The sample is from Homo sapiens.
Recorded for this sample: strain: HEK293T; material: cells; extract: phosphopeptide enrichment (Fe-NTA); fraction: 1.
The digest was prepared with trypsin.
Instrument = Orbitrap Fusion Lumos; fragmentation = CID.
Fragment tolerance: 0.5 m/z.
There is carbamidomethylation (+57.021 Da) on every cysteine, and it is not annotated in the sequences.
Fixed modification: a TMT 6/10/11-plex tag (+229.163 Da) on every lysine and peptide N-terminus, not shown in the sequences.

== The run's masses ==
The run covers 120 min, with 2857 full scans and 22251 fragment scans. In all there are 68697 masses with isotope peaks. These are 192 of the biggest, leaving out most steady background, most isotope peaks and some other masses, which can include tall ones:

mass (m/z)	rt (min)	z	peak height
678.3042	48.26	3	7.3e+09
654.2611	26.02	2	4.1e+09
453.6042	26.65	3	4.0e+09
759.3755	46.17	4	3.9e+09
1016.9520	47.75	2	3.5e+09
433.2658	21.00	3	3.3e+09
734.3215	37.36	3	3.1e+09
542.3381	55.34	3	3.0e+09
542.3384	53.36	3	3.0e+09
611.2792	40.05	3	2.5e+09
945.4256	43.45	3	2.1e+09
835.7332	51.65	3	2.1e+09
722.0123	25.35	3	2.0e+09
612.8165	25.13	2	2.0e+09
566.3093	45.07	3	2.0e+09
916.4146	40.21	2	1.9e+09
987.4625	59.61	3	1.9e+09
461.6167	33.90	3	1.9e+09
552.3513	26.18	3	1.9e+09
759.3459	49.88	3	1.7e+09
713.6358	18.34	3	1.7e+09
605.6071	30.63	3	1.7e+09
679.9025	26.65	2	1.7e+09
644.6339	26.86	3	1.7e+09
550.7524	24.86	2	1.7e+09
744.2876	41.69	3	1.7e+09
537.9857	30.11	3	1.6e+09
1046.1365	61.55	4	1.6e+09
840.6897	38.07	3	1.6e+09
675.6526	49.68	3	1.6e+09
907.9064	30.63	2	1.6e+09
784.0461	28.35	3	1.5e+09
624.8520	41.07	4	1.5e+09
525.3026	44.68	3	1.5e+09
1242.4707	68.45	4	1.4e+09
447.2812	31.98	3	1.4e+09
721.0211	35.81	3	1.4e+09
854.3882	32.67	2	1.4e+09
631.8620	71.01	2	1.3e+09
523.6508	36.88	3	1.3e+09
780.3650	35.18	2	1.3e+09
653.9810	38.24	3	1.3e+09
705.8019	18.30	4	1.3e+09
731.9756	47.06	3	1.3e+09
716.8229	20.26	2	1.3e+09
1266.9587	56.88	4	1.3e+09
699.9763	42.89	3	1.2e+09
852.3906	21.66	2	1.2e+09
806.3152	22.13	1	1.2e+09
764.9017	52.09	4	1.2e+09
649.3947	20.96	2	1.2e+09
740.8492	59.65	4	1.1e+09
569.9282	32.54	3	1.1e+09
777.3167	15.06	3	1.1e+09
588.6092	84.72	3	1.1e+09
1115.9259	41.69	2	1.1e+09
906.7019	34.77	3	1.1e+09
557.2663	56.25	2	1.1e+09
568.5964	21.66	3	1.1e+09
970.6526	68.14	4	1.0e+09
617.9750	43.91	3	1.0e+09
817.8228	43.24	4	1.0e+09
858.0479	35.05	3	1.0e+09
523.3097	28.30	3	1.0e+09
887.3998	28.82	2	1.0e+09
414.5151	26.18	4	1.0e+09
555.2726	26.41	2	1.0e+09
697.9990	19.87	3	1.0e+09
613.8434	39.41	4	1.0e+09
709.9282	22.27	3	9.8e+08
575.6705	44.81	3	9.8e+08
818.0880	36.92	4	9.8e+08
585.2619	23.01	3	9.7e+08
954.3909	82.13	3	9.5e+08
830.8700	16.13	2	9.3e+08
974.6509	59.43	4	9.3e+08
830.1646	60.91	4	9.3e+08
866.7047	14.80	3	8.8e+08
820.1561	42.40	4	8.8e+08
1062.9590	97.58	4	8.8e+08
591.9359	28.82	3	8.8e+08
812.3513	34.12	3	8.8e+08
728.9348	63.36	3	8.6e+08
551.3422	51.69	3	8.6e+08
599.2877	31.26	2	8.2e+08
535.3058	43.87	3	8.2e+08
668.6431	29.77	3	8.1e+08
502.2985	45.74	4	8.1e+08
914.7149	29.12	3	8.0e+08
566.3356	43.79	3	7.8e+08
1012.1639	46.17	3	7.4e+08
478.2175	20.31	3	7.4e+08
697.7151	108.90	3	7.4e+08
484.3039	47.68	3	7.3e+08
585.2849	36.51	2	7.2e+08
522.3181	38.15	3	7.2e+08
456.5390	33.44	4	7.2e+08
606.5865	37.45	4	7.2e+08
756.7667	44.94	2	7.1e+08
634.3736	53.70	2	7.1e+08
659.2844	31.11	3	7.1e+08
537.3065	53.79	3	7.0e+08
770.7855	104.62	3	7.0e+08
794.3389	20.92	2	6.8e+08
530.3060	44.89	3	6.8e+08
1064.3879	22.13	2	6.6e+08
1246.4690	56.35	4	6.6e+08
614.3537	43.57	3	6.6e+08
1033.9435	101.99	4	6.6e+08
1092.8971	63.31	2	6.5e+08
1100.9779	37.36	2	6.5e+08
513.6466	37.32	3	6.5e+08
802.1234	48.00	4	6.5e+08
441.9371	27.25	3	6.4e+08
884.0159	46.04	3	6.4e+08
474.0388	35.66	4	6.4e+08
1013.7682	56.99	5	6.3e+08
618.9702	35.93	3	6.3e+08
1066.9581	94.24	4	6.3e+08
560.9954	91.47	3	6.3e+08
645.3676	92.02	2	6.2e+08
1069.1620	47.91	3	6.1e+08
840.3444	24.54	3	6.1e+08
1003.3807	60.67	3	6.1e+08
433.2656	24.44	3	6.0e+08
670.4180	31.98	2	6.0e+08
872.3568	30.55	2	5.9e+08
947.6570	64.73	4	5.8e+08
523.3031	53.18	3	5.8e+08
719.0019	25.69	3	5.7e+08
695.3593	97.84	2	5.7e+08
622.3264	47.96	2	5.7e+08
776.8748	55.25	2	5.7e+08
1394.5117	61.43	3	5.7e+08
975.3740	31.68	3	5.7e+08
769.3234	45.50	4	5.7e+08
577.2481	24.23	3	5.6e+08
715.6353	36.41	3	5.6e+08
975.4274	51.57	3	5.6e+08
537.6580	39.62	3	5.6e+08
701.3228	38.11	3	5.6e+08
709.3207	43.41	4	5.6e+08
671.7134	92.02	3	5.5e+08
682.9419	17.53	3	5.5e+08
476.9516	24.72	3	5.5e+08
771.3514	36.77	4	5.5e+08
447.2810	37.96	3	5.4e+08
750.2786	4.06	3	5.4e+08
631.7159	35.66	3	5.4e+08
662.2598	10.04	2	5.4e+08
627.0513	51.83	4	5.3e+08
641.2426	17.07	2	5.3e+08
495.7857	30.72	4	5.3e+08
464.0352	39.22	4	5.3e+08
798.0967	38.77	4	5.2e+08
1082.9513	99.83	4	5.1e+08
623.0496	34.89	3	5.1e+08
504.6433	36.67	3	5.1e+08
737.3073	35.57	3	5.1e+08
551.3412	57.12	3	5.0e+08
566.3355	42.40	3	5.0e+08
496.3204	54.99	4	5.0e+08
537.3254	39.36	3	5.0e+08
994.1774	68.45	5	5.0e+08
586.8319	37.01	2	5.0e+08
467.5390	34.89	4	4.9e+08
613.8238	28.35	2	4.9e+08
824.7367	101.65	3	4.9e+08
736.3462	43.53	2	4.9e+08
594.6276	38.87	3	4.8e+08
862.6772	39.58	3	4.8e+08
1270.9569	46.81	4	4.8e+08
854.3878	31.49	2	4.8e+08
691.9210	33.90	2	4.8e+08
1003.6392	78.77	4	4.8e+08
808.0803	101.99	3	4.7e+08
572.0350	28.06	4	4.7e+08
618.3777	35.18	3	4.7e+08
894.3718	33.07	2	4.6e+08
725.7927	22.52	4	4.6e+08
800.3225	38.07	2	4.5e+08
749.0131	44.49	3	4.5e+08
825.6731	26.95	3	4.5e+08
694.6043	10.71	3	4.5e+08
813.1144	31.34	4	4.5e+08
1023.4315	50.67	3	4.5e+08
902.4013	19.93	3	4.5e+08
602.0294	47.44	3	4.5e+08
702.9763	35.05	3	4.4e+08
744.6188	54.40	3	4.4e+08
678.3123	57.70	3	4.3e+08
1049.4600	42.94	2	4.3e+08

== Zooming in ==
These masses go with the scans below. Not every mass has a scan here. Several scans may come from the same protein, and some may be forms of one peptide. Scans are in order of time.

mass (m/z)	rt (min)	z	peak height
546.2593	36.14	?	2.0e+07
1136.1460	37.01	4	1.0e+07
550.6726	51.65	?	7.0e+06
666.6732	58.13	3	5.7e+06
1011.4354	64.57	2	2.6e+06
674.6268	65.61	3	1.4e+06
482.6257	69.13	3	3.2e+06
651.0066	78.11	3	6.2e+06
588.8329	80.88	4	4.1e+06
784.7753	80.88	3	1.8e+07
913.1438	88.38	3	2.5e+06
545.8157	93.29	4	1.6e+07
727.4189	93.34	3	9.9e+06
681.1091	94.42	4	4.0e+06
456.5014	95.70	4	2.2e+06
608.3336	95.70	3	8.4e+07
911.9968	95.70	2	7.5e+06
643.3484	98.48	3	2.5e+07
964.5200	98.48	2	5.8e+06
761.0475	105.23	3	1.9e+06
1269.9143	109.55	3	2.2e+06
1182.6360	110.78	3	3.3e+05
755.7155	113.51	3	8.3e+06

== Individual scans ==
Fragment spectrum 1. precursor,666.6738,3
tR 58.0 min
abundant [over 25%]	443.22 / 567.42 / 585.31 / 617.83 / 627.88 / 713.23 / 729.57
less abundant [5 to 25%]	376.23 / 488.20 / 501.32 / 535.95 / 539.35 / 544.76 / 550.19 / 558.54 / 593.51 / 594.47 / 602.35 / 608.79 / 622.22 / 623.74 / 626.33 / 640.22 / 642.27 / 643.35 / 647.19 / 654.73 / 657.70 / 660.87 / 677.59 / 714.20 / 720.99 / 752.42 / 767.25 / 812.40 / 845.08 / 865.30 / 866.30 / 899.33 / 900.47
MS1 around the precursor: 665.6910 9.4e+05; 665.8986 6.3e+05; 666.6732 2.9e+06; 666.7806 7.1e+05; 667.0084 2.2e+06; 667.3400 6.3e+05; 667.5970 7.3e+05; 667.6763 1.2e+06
Candidates:
1. SGS(+79.97)PNLPHSVSSYK | 90%
2. S(+79.97)GSPNLPHSVSSYK | 10%
The doubt is over which residue is modified.
Fragments explained for the leading candidate: 376.23 y1, 443.22 b3-H3PO4, 501.32 b8-H3PO4(2+), 539.35 y2, 544.76 b9-H3PO4(2+), 550.19 b8(2+), 567.42 y8(2+), 593.51 b9(2+), 594.47 b10-H3PO4(2+), 623.74 y9(2+), 626.33 y3, 643.35 b10(2+), 660.87 precursor-H2O(3+), 713.23 y4, 714.20 y4 M+1, 729.57 y11(2+), 752.42 b5, 767.25 b6-H3PO4, 812.40 y5, 865.30 b6, 866.30 b6 M+1, 899.33 y6, 900.47 y6 M+1

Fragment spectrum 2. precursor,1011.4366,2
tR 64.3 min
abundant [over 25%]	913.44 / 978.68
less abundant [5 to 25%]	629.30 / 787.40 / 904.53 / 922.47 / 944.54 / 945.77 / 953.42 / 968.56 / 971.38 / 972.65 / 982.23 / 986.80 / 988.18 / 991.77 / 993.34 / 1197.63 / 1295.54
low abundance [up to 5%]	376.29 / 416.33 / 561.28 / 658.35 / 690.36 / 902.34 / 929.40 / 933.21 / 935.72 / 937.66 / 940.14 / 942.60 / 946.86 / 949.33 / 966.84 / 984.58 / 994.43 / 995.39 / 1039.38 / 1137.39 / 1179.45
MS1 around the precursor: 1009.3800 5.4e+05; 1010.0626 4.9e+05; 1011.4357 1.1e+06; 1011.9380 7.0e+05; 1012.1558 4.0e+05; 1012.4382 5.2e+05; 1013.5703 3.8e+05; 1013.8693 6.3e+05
Candidates:
1. SVSGS(+79.97)PES(+79.97)DELQELR | 75%
2. SVS(+79.97)GSPES(+79.97)DELQELR | 10%
The doubt is over which residue is modified.
Fragments explained for the leading candidate: 416.33 b2, 629.30 b5-H3PO4, 658.35 y5, 787.40 y6, 902.34 y7, 953.42 b7, 971.38 y8-H3PO4, 1137.39 b9-H3PO4, 1197.63 y10-H3PO4, 1295.54 y10

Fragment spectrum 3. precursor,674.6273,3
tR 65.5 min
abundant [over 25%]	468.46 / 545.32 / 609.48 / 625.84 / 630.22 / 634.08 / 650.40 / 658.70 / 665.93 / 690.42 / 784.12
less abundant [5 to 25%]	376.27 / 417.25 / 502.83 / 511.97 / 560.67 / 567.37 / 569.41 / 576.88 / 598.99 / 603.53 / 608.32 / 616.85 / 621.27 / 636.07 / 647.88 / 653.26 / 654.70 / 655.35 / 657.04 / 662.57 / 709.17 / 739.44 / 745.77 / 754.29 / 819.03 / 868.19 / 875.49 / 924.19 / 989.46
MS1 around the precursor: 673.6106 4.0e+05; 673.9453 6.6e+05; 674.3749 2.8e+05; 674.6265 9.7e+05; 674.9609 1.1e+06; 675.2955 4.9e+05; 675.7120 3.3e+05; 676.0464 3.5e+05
Candidates:
1. S(+79.97)VSGS(+79.97)PESDELQELR | 45%
2. SVS(+79.97)GS(+79.97)PESDELQELR | 35%
3. S(+79.97)VS(+79.97)GSPESDELQELR | 5%
The doubt is over which residue is modified.
Fragments explained for the leading candidate: 417.25 y3, 468.46 b7-H3PO4(2+), 511.97 b8-H3PO4(2+), 545.32 y4, 560.67 b8(2+), 569.41 b9-H3PO4(2+), 608.32 y10(2+), 609.48 b9-H2O(2+), 634.08 b10-H3PO4(2+), 658.70 y5, 690.42 b11-H3PO4(2+), 739.44 b11(2+), 754.29 b12-H3PO4(2+), 819.03 b13-H3PO4(2+), 868.19 b13(2+), 875.49 b14-H3PO4(2+), 989.46 y8

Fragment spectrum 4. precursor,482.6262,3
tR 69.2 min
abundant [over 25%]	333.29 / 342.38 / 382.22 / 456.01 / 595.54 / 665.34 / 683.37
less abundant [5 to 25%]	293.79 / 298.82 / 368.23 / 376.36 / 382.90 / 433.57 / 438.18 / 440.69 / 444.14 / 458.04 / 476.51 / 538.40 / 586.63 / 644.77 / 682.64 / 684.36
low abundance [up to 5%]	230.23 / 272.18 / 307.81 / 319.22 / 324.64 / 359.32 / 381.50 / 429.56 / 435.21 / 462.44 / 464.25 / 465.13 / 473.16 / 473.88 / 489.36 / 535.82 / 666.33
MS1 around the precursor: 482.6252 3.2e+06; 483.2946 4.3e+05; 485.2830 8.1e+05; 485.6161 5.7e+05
Candidates:
1. LPRS(+79.97)PPLK | 99%
Peaks accounted for: 293.79 y3(2+), 298.82 b3(2+), 333.29 b4-H3PO4(2+), 342.38 y4(2+), 376.36 y1, 382.22 b4(2+) or b5-H3PO4(2+), 489.36 y2, 586.63 y3, 683.37 y4, 684.36 y4 M+1

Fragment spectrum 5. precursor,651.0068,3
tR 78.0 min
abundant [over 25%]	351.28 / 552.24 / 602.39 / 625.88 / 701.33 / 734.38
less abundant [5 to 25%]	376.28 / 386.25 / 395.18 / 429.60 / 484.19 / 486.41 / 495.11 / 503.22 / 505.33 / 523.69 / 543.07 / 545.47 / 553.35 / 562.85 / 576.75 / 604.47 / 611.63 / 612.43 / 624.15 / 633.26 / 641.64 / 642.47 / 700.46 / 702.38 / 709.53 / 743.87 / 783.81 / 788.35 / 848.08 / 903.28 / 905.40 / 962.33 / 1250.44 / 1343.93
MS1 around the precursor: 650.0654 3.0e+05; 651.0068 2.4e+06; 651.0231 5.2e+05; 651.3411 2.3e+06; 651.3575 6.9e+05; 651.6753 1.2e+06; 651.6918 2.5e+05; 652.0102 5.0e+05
Candidates:
1. SS(+79.97)PHASLGGFPVEK | 85%
2. S(+79.97)SPHASLGGFPVEK | 10%
The doubt is over which residue is modified.
Fragments explained for the leading candidate: 351.28 y4(2+), 376.28 y1, 386.25 b2-H3PO4, 395.18 b5(2+), 484.19 b2, 486.41 b7-H2O(2+), 495.11 b7(2+), 503.22 b9-H3PO4(2+), 505.33 y2, 523.69 b8(2+), 552.24 b9(2+), 576.75 b10-H3PO4(2+), 604.47 y3, 625.88 b10(2+), 701.33 y4, 702.38 y4 M+1, 734.38 y12(2+), 788.35 b13(2+), 905.40 y6, 962.33 y7, 1250.44 b10

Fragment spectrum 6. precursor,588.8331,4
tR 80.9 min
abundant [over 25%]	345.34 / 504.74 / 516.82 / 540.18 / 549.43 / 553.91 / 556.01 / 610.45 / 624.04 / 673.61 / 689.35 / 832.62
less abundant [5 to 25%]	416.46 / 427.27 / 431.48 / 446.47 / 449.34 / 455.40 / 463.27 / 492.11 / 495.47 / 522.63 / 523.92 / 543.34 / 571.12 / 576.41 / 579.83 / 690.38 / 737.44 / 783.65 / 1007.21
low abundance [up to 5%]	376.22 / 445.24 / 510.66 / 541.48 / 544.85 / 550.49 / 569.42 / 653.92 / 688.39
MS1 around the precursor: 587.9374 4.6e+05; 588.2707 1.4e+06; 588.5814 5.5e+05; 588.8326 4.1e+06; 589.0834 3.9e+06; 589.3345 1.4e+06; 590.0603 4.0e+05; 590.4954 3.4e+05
Candidates:
1. NLGS(+79.97)PTQVISKPESK | 95%
Peaks accounted for: 345.34 y4(2+), 376.22 y1, 416.46 y7(3+), 445.24 y2-H2O, 449.34 y8(3+), 455.40 b7-H3PO4(2+), 463.27 y2, 492.11 y9(3+), 495.47 b7-H2O(2+), 504.74 b7(2+) or b8-H3PO4(2+), 523.92 y5(2+), 544.85 b8-H2O(2+), 553.91 b8(2+), 610.45 b9(2+), 624.04 y7(2+), 653.92 b10(2+), 673.61 y8(2+), 689.35 y4, 690.38 y4 M+1, 737.44 y9(2+), 783.65 b11-H3PO4(2+), 832.62 b11(2+)

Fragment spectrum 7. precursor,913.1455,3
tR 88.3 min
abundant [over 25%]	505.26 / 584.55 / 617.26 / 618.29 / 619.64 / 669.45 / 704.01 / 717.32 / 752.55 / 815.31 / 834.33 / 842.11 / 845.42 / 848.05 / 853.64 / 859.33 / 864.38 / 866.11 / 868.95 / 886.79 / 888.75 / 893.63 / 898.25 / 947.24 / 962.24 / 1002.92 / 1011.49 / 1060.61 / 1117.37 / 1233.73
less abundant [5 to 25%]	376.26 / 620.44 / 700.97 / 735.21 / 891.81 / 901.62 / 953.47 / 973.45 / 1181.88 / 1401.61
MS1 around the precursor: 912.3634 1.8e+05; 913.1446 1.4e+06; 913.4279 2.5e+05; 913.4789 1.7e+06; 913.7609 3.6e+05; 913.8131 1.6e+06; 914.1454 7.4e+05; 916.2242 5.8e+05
Candidates:
1. LGHVVM(+15.99)GNNAVS(+79.97)PYQQVIEK | 99%
Peaks accounted for: 376.26 y1, 505.26 y2, 584.55 b9(2+), 617.26 y8(2+), 618.29 y3, 619.64 b10(2+), 669.45 b11(2+), 700.97 y9(2+), 704.01 b12-H3PO4(2+), 717.32 y4, 735.21 b5, 752.55 b13-H3PO4(2+) or b12(2+), 845.42 y5, 864.38 b6-H2O, 898.25 b15-H3PO4(2+), 947.24 b15(2+), 953.47 y15-H3PO4(2+), 962.24 b16-H3PO4(2+), 973.45 y6, 1060.61 b17(2+), 1117.37 b18(2+), 1181.88 b19(2+), 1233.73 y8, 1401.61 y10-H3PO4

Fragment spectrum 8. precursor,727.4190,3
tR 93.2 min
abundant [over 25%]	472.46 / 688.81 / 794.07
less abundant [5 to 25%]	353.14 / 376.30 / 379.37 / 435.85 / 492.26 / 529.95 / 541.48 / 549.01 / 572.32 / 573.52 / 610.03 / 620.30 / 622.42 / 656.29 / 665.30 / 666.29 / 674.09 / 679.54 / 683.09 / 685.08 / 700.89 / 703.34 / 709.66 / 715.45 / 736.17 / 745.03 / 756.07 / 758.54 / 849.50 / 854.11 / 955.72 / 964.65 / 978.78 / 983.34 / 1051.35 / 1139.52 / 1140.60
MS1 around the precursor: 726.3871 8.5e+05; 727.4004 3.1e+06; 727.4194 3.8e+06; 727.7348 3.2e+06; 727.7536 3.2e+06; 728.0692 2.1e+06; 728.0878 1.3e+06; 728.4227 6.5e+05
Candidates:
1. DFQHLISS(+79.97)PLKK | 85%
2. DFQHLIS(+79.97)SPLKK | 10%
The doubt is over which residue is modified.
Fragments explained for the leading candidate: 376.30 y1, 379.37 b4(2+), 435.85 b5(2+), 472.46 y4(2+), 492.26 b2 or b6(2+), 620.30 b3, 656.29 y7(2+), 854.11 b11-H3PO4(2+), 983.34 b6, 1139.52 b8-H3PO4, 1140.60 b8-H3PO4 M+1

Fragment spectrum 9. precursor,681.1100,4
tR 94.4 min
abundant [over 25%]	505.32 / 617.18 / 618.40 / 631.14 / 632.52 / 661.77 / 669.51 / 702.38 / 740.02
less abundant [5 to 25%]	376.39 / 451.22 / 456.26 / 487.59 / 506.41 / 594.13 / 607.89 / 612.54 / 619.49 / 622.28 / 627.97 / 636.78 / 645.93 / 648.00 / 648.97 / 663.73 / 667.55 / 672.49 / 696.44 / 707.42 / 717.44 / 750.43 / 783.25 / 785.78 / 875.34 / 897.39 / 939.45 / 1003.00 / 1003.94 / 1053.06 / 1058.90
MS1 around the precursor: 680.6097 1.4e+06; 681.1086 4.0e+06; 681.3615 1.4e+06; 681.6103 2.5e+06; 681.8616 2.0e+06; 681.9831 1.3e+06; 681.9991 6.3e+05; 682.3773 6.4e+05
Relative to scan 7, the neutral mass is about 16.00 Da lighter. The peaks in common include that scan's y1, y2 and y3. Shifted by that mass, divided by the ion's charge: that scan's b11(2+) to 661.77, b15(2+) to 939.45.
Candidates:
1. LGHVVMGNNAVS(+79.97)PYQQVIEK | 95%
Peaks accounted for: 376.39 y1, 505.32 y2, 506.41 y2 M+1, 618.40 y3, 619.49 y3 M+1, 661.77 b11(2+), 750.43 y10(2+), 785.78 y11(2+), 875.34 b14(2+), 939.45 b15(2+), 1003.00 b16(2+)

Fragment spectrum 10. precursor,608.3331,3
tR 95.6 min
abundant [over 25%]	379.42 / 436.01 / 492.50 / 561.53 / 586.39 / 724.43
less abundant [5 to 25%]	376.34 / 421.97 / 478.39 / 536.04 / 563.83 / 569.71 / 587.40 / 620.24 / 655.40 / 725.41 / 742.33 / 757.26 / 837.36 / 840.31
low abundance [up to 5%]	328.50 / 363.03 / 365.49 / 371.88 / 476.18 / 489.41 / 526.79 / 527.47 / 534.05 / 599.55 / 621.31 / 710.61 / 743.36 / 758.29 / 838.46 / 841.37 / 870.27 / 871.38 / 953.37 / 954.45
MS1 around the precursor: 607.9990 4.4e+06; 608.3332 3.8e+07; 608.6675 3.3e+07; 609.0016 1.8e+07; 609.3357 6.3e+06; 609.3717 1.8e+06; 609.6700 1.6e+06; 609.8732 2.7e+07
Against scan 8, the neutral mass is about 357.26 Da lighter. Shared peaks include scan 8's b3, b4(2+), b5(2+) and y1.
Candidates:
1. DFQHLISS(+79.97)PLK | 85%
2. DFQHLIS(+79.97)SPLK | 15%
The doubt is over which residue is modified.
Fragments explained for the leading candidate: 371.88 y5-H3PO4(2+), 376.34 y1, 379.42 b4(2+), 436.01 b5(2+), 489.41 y2, 492.50 b6(2+), 534.05 y7(2+), 536.04 b7(2+), 586.39 y3, 587.40 y3 M+1, 620.24 b3, 621.31 b3 M+1, 655.40 y4-H3PO4, 724.43 b10(2+), 742.33 y5-H3PO4, 743.36 y5-H3PO4 M+1, 757.26 b4, 758.29 b4 M+1, 840.31 y5, 841.37 y5 M+1, 870.27 b5, 953.37 y6, 954.45 y6 M+1

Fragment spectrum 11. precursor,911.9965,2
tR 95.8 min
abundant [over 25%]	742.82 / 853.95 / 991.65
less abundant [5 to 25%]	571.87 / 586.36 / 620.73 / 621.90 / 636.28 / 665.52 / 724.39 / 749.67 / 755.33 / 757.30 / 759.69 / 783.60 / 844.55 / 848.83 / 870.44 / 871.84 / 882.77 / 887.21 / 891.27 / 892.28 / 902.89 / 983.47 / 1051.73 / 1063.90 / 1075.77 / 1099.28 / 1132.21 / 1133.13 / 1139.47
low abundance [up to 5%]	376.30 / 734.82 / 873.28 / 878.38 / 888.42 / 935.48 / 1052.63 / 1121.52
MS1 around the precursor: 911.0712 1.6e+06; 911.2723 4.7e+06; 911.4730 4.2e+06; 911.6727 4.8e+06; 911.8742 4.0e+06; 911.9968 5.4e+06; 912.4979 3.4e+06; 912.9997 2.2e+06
Same neutral mass as scan 10, in a different charge state and at about the same time. The peaks in common include that scan's b4, b5, y1 and y3.
Candidates:
1. DFQHLISS(+79.97)PLK | 80%
2. DFQHLIS(+79.97)SPLK | 20%
The doubt is over which residue is modified.
Fragments explained for the leading candidate: 376.30 y1, 586.36 y3, 757.30 b4, 870.44 b5, 935.48 y6-H2O, 983.47 b6, 1139.47 b8-H3PO4

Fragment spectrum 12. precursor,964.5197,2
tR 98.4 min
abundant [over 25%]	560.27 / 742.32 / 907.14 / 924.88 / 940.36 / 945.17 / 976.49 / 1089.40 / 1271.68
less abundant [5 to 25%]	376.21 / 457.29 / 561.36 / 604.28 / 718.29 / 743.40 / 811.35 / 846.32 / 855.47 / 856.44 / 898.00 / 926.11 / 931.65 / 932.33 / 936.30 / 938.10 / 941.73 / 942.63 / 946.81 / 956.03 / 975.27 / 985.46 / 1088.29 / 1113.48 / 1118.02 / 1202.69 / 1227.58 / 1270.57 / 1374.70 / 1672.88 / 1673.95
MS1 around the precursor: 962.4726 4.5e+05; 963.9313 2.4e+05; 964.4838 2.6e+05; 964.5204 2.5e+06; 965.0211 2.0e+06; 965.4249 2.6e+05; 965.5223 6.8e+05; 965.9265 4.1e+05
Candidates:
1. NLFNQELLS(+79.97)PSK | 98%
Peaks accounted for: 376.21 y1, 457.29 b2, 560.27 y3, 604.28 b3, 718.29 b4, 742.32 y5-H3PO4, 743.40 y5-H3PO4 M+1, 846.32 b5, 855.47 y6-H3PO4, 856.44 y6-H3PO4 M+1, 975.27 b6, 1088.29 b7, 1270.57 b9-H3PO4

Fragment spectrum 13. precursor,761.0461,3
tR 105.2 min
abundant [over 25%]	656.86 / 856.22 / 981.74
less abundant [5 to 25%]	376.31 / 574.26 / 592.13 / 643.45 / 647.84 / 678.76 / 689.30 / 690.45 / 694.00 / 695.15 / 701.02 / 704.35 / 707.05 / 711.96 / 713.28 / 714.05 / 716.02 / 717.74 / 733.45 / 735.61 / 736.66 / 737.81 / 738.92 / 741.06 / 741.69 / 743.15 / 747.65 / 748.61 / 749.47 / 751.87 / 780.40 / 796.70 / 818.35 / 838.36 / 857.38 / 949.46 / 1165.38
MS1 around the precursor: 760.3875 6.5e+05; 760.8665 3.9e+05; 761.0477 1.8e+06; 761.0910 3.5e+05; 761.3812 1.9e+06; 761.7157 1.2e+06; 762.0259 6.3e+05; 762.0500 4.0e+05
Candidates:
1. SLLFGAMSEM(+15.99)IS(+79.97)PSEK | 90%
2. SLLFGAM(+15.99)SEMIS(+79.97)PSEK | 5%
The doubt is over which residue is modified.
Fragments explained for the leading candidate: 376.31 y1, 592.13 y3, 647.84 b10-H2O(2+), 656.86 b10(2+), 689.30 y4, 704.35 b11-H2O(2+), 713.28 b11(2+), 818.35 b6, 838.36 y5-H2O, 856.22 y5, 857.38 y5 M+1, 949.46 b7, 1165.38 b9

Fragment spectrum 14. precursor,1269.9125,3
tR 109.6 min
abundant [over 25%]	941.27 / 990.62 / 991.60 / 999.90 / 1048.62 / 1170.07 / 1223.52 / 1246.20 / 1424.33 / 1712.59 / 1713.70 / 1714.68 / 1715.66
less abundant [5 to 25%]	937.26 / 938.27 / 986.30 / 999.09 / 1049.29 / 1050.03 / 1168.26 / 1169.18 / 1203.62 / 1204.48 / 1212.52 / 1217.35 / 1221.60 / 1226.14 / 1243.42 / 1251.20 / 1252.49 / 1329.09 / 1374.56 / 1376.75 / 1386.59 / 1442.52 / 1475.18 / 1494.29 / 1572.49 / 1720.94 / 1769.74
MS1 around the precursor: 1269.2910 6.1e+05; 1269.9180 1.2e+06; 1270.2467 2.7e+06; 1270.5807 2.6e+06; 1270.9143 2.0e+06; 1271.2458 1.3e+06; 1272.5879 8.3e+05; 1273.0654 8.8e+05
Candidates:
1. EVSFYQGYTS(+79.97)PYQHVPGYIDMVSTFGSGEPR | 45%
2. EVS(+79.97)FYQGYTSPYQHVPGYIDMVSTFGSGEPR | 5%
3. EVSFYQGYT(+79.97)SPYQHVPGYIDMVSTFGSGEPR | 5%
The doubt is over which residue is modified.
Fragments explained for the leading candidate: 937.26 y9, 999.09 b14(2+), 999.90 b15-H3PO4(2+), 1048.62 b15(2+), 1169.18 y21(2+), 1203.62 b8, 1252.49 y22(2+), 1386.59 b21(2+), 1712.59 y16, 1713.70 b12-H2O, 1714.68 b12-H2O M+1

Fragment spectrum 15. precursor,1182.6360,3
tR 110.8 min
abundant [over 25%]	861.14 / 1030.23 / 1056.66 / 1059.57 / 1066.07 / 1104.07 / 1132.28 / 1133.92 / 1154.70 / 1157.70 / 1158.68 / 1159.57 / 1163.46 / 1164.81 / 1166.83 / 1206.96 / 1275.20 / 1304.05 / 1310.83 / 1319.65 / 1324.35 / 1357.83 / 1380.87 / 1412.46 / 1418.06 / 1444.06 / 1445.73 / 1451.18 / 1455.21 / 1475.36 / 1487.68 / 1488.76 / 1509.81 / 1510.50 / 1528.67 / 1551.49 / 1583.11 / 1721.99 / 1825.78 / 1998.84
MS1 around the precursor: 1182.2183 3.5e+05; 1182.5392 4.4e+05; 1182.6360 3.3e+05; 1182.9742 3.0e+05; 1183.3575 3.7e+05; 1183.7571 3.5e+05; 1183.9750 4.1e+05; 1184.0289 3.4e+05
Candidates:
1. NAIAITNISSSDAPLQPLVSS(+79.97)PSLQAAVDK | 65%
2. NAIAITNISSSDAPLQPLVS(+79.97)SPSLQAAVDK | 20%
The doubt is over which residue is modified.
Fragments explained for the leading candidate: 1030.23 y17(2+), 1066.07 y18(2+), 1157.70 y9, 1166.83 y20(2+), 1324.35 y10, 1418.06 y25(2+), 1487.68 b13, 1488.76 b13 M+1, 1509.81 y27(2+), 1510.50 y12, 1528.67 b28(2+), 1825.78 b16

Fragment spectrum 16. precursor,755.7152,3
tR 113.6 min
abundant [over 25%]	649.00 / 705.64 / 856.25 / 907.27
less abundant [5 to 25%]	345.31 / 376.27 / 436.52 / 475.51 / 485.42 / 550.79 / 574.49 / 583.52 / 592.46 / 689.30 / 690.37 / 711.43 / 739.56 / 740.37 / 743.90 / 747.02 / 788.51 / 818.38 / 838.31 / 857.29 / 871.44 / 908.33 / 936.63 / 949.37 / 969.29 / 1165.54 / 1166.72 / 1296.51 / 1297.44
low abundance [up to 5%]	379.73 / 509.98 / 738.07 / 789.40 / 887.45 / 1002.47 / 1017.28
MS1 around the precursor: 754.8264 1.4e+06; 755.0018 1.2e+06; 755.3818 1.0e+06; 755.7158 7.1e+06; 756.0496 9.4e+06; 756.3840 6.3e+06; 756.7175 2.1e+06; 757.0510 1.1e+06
Relative to scan 13, this peptide measures about 15.99 Da lighter. The peaks in common include that scan's b6, b7, b9, y1, y3, y4 and y5. Shifted by that mass, divided by the ion's charge: that scan's b10(2+) to 649.00, b11(2+) to 705.64.
Candidates:
1. SLLFGAMSEMIS(+79.97)PSEK | 99%
Peaks accounted for: 345.31 y4(2+), 376.27 y1, 379.73 y5-H3PO4(2+), 436.52 y6-H3PO4(2+), 475.51 b7(2+), 485.42 y6(2+), 550.79 y7(2+), 574.49 b9-H2O(2+), 583.52 b9(2+), 592.46 y3, 649.00 b10(2+), 689.30 y4, 705.64 b11(2+), 740.37 b12-H3PO4(2+), 818.38 b6, 838.31 y5-H2O, 856.25 y5, 857.29 y5 M+1, 871.44 y6-H3PO4, 949.37 b7, 969.29 y6, 1002.47 y7-H3PO4, 1165.54 b9, 1166.72 b9 M+1, 1296.51 b10

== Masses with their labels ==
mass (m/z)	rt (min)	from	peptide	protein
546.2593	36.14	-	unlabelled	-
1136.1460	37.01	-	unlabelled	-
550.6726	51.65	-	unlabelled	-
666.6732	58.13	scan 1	SGS(+79.97)PNLPHSVSSYK (site uncertain)	RBM20
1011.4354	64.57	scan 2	SVSGS(+79.97)PES(+79.97)DELQELR (site uncertain)	TICRR
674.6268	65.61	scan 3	S(+79.97)VSGS(+79.97)PESDELQELR (site uncertain)	TICRR
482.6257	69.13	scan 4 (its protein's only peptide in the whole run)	LPRS(+79.97)PPLK	RMI2 (rests on one peptide)
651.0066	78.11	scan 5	SS(+79.97)PHASLGGFPVEK (site uncertain)	HOXD13
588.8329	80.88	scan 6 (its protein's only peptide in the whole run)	NLGS(+79.97)PTQVISKPESK	TINF2 (rests on one peptide)
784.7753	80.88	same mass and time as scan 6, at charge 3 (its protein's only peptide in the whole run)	NLGS(+79.97)PTQVISKPESK	TINF2 (rests on one peptide)
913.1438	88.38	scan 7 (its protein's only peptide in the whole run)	LGHVVM(+15.99)GNNAVS(+79.97)PYQQVIEK	EIF3E (rests on one peptide)
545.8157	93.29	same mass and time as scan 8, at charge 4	DFQHLISS(+79.97)PLKK (site uncertain)	TTF1
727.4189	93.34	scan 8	DFQHLISS(+79.97)PLKK (site uncertain)	TTF1
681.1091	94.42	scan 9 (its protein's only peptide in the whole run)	LGHVVMGNNAVS(+79.97)PYQQVIEK	EIF3E (rests on one peptide)
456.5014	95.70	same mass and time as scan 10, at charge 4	DFQHLISS(+79.97)PLK (site uncertain)	TTF1
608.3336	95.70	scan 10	DFQHLISS(+79.97)PLK (site uncertain)	TTF1
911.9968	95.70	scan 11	DFQHLISS(+79.97)PLK (site uncertain)	TTF1
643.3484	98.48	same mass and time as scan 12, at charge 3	NLFNQELLS(+79.97)PSK	TICRR
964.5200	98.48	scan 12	NLFNQELLS(+79.97)PSK	TICRR
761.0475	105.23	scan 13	SLLFGAMSEM(+15.99)IS(+79.97)PSEK (site uncertain)	TICRR
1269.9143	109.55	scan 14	EVSFYQGYTS(+79.97)PYQHVPGYIDMVSTFGSGEPR (only a guess)	HOXD13, if the peptide is right
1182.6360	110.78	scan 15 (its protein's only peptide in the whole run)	NAIAITNISSSDAPLQPLVSS(+79.97)PSLQAAVDK (site uncertain)	SMAP1 (rests on one peptide)
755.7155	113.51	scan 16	SLLFGAMSEMIS(+79.97)PSEK	TICRR

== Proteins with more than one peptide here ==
- Scans 2, 3, 12, 13 and 16: 3 peptides of Treslin (TICRR, Q7Z2Z1). These scans cover residues 834-848, 915-926 and 1067-1082 of its 1910 residues.
- Scans 8, 10 and 11: 2 peptides of Transcription termination factor 1 (TTF1, Q15361). These scans cover residues 58-69 of its 905 residues.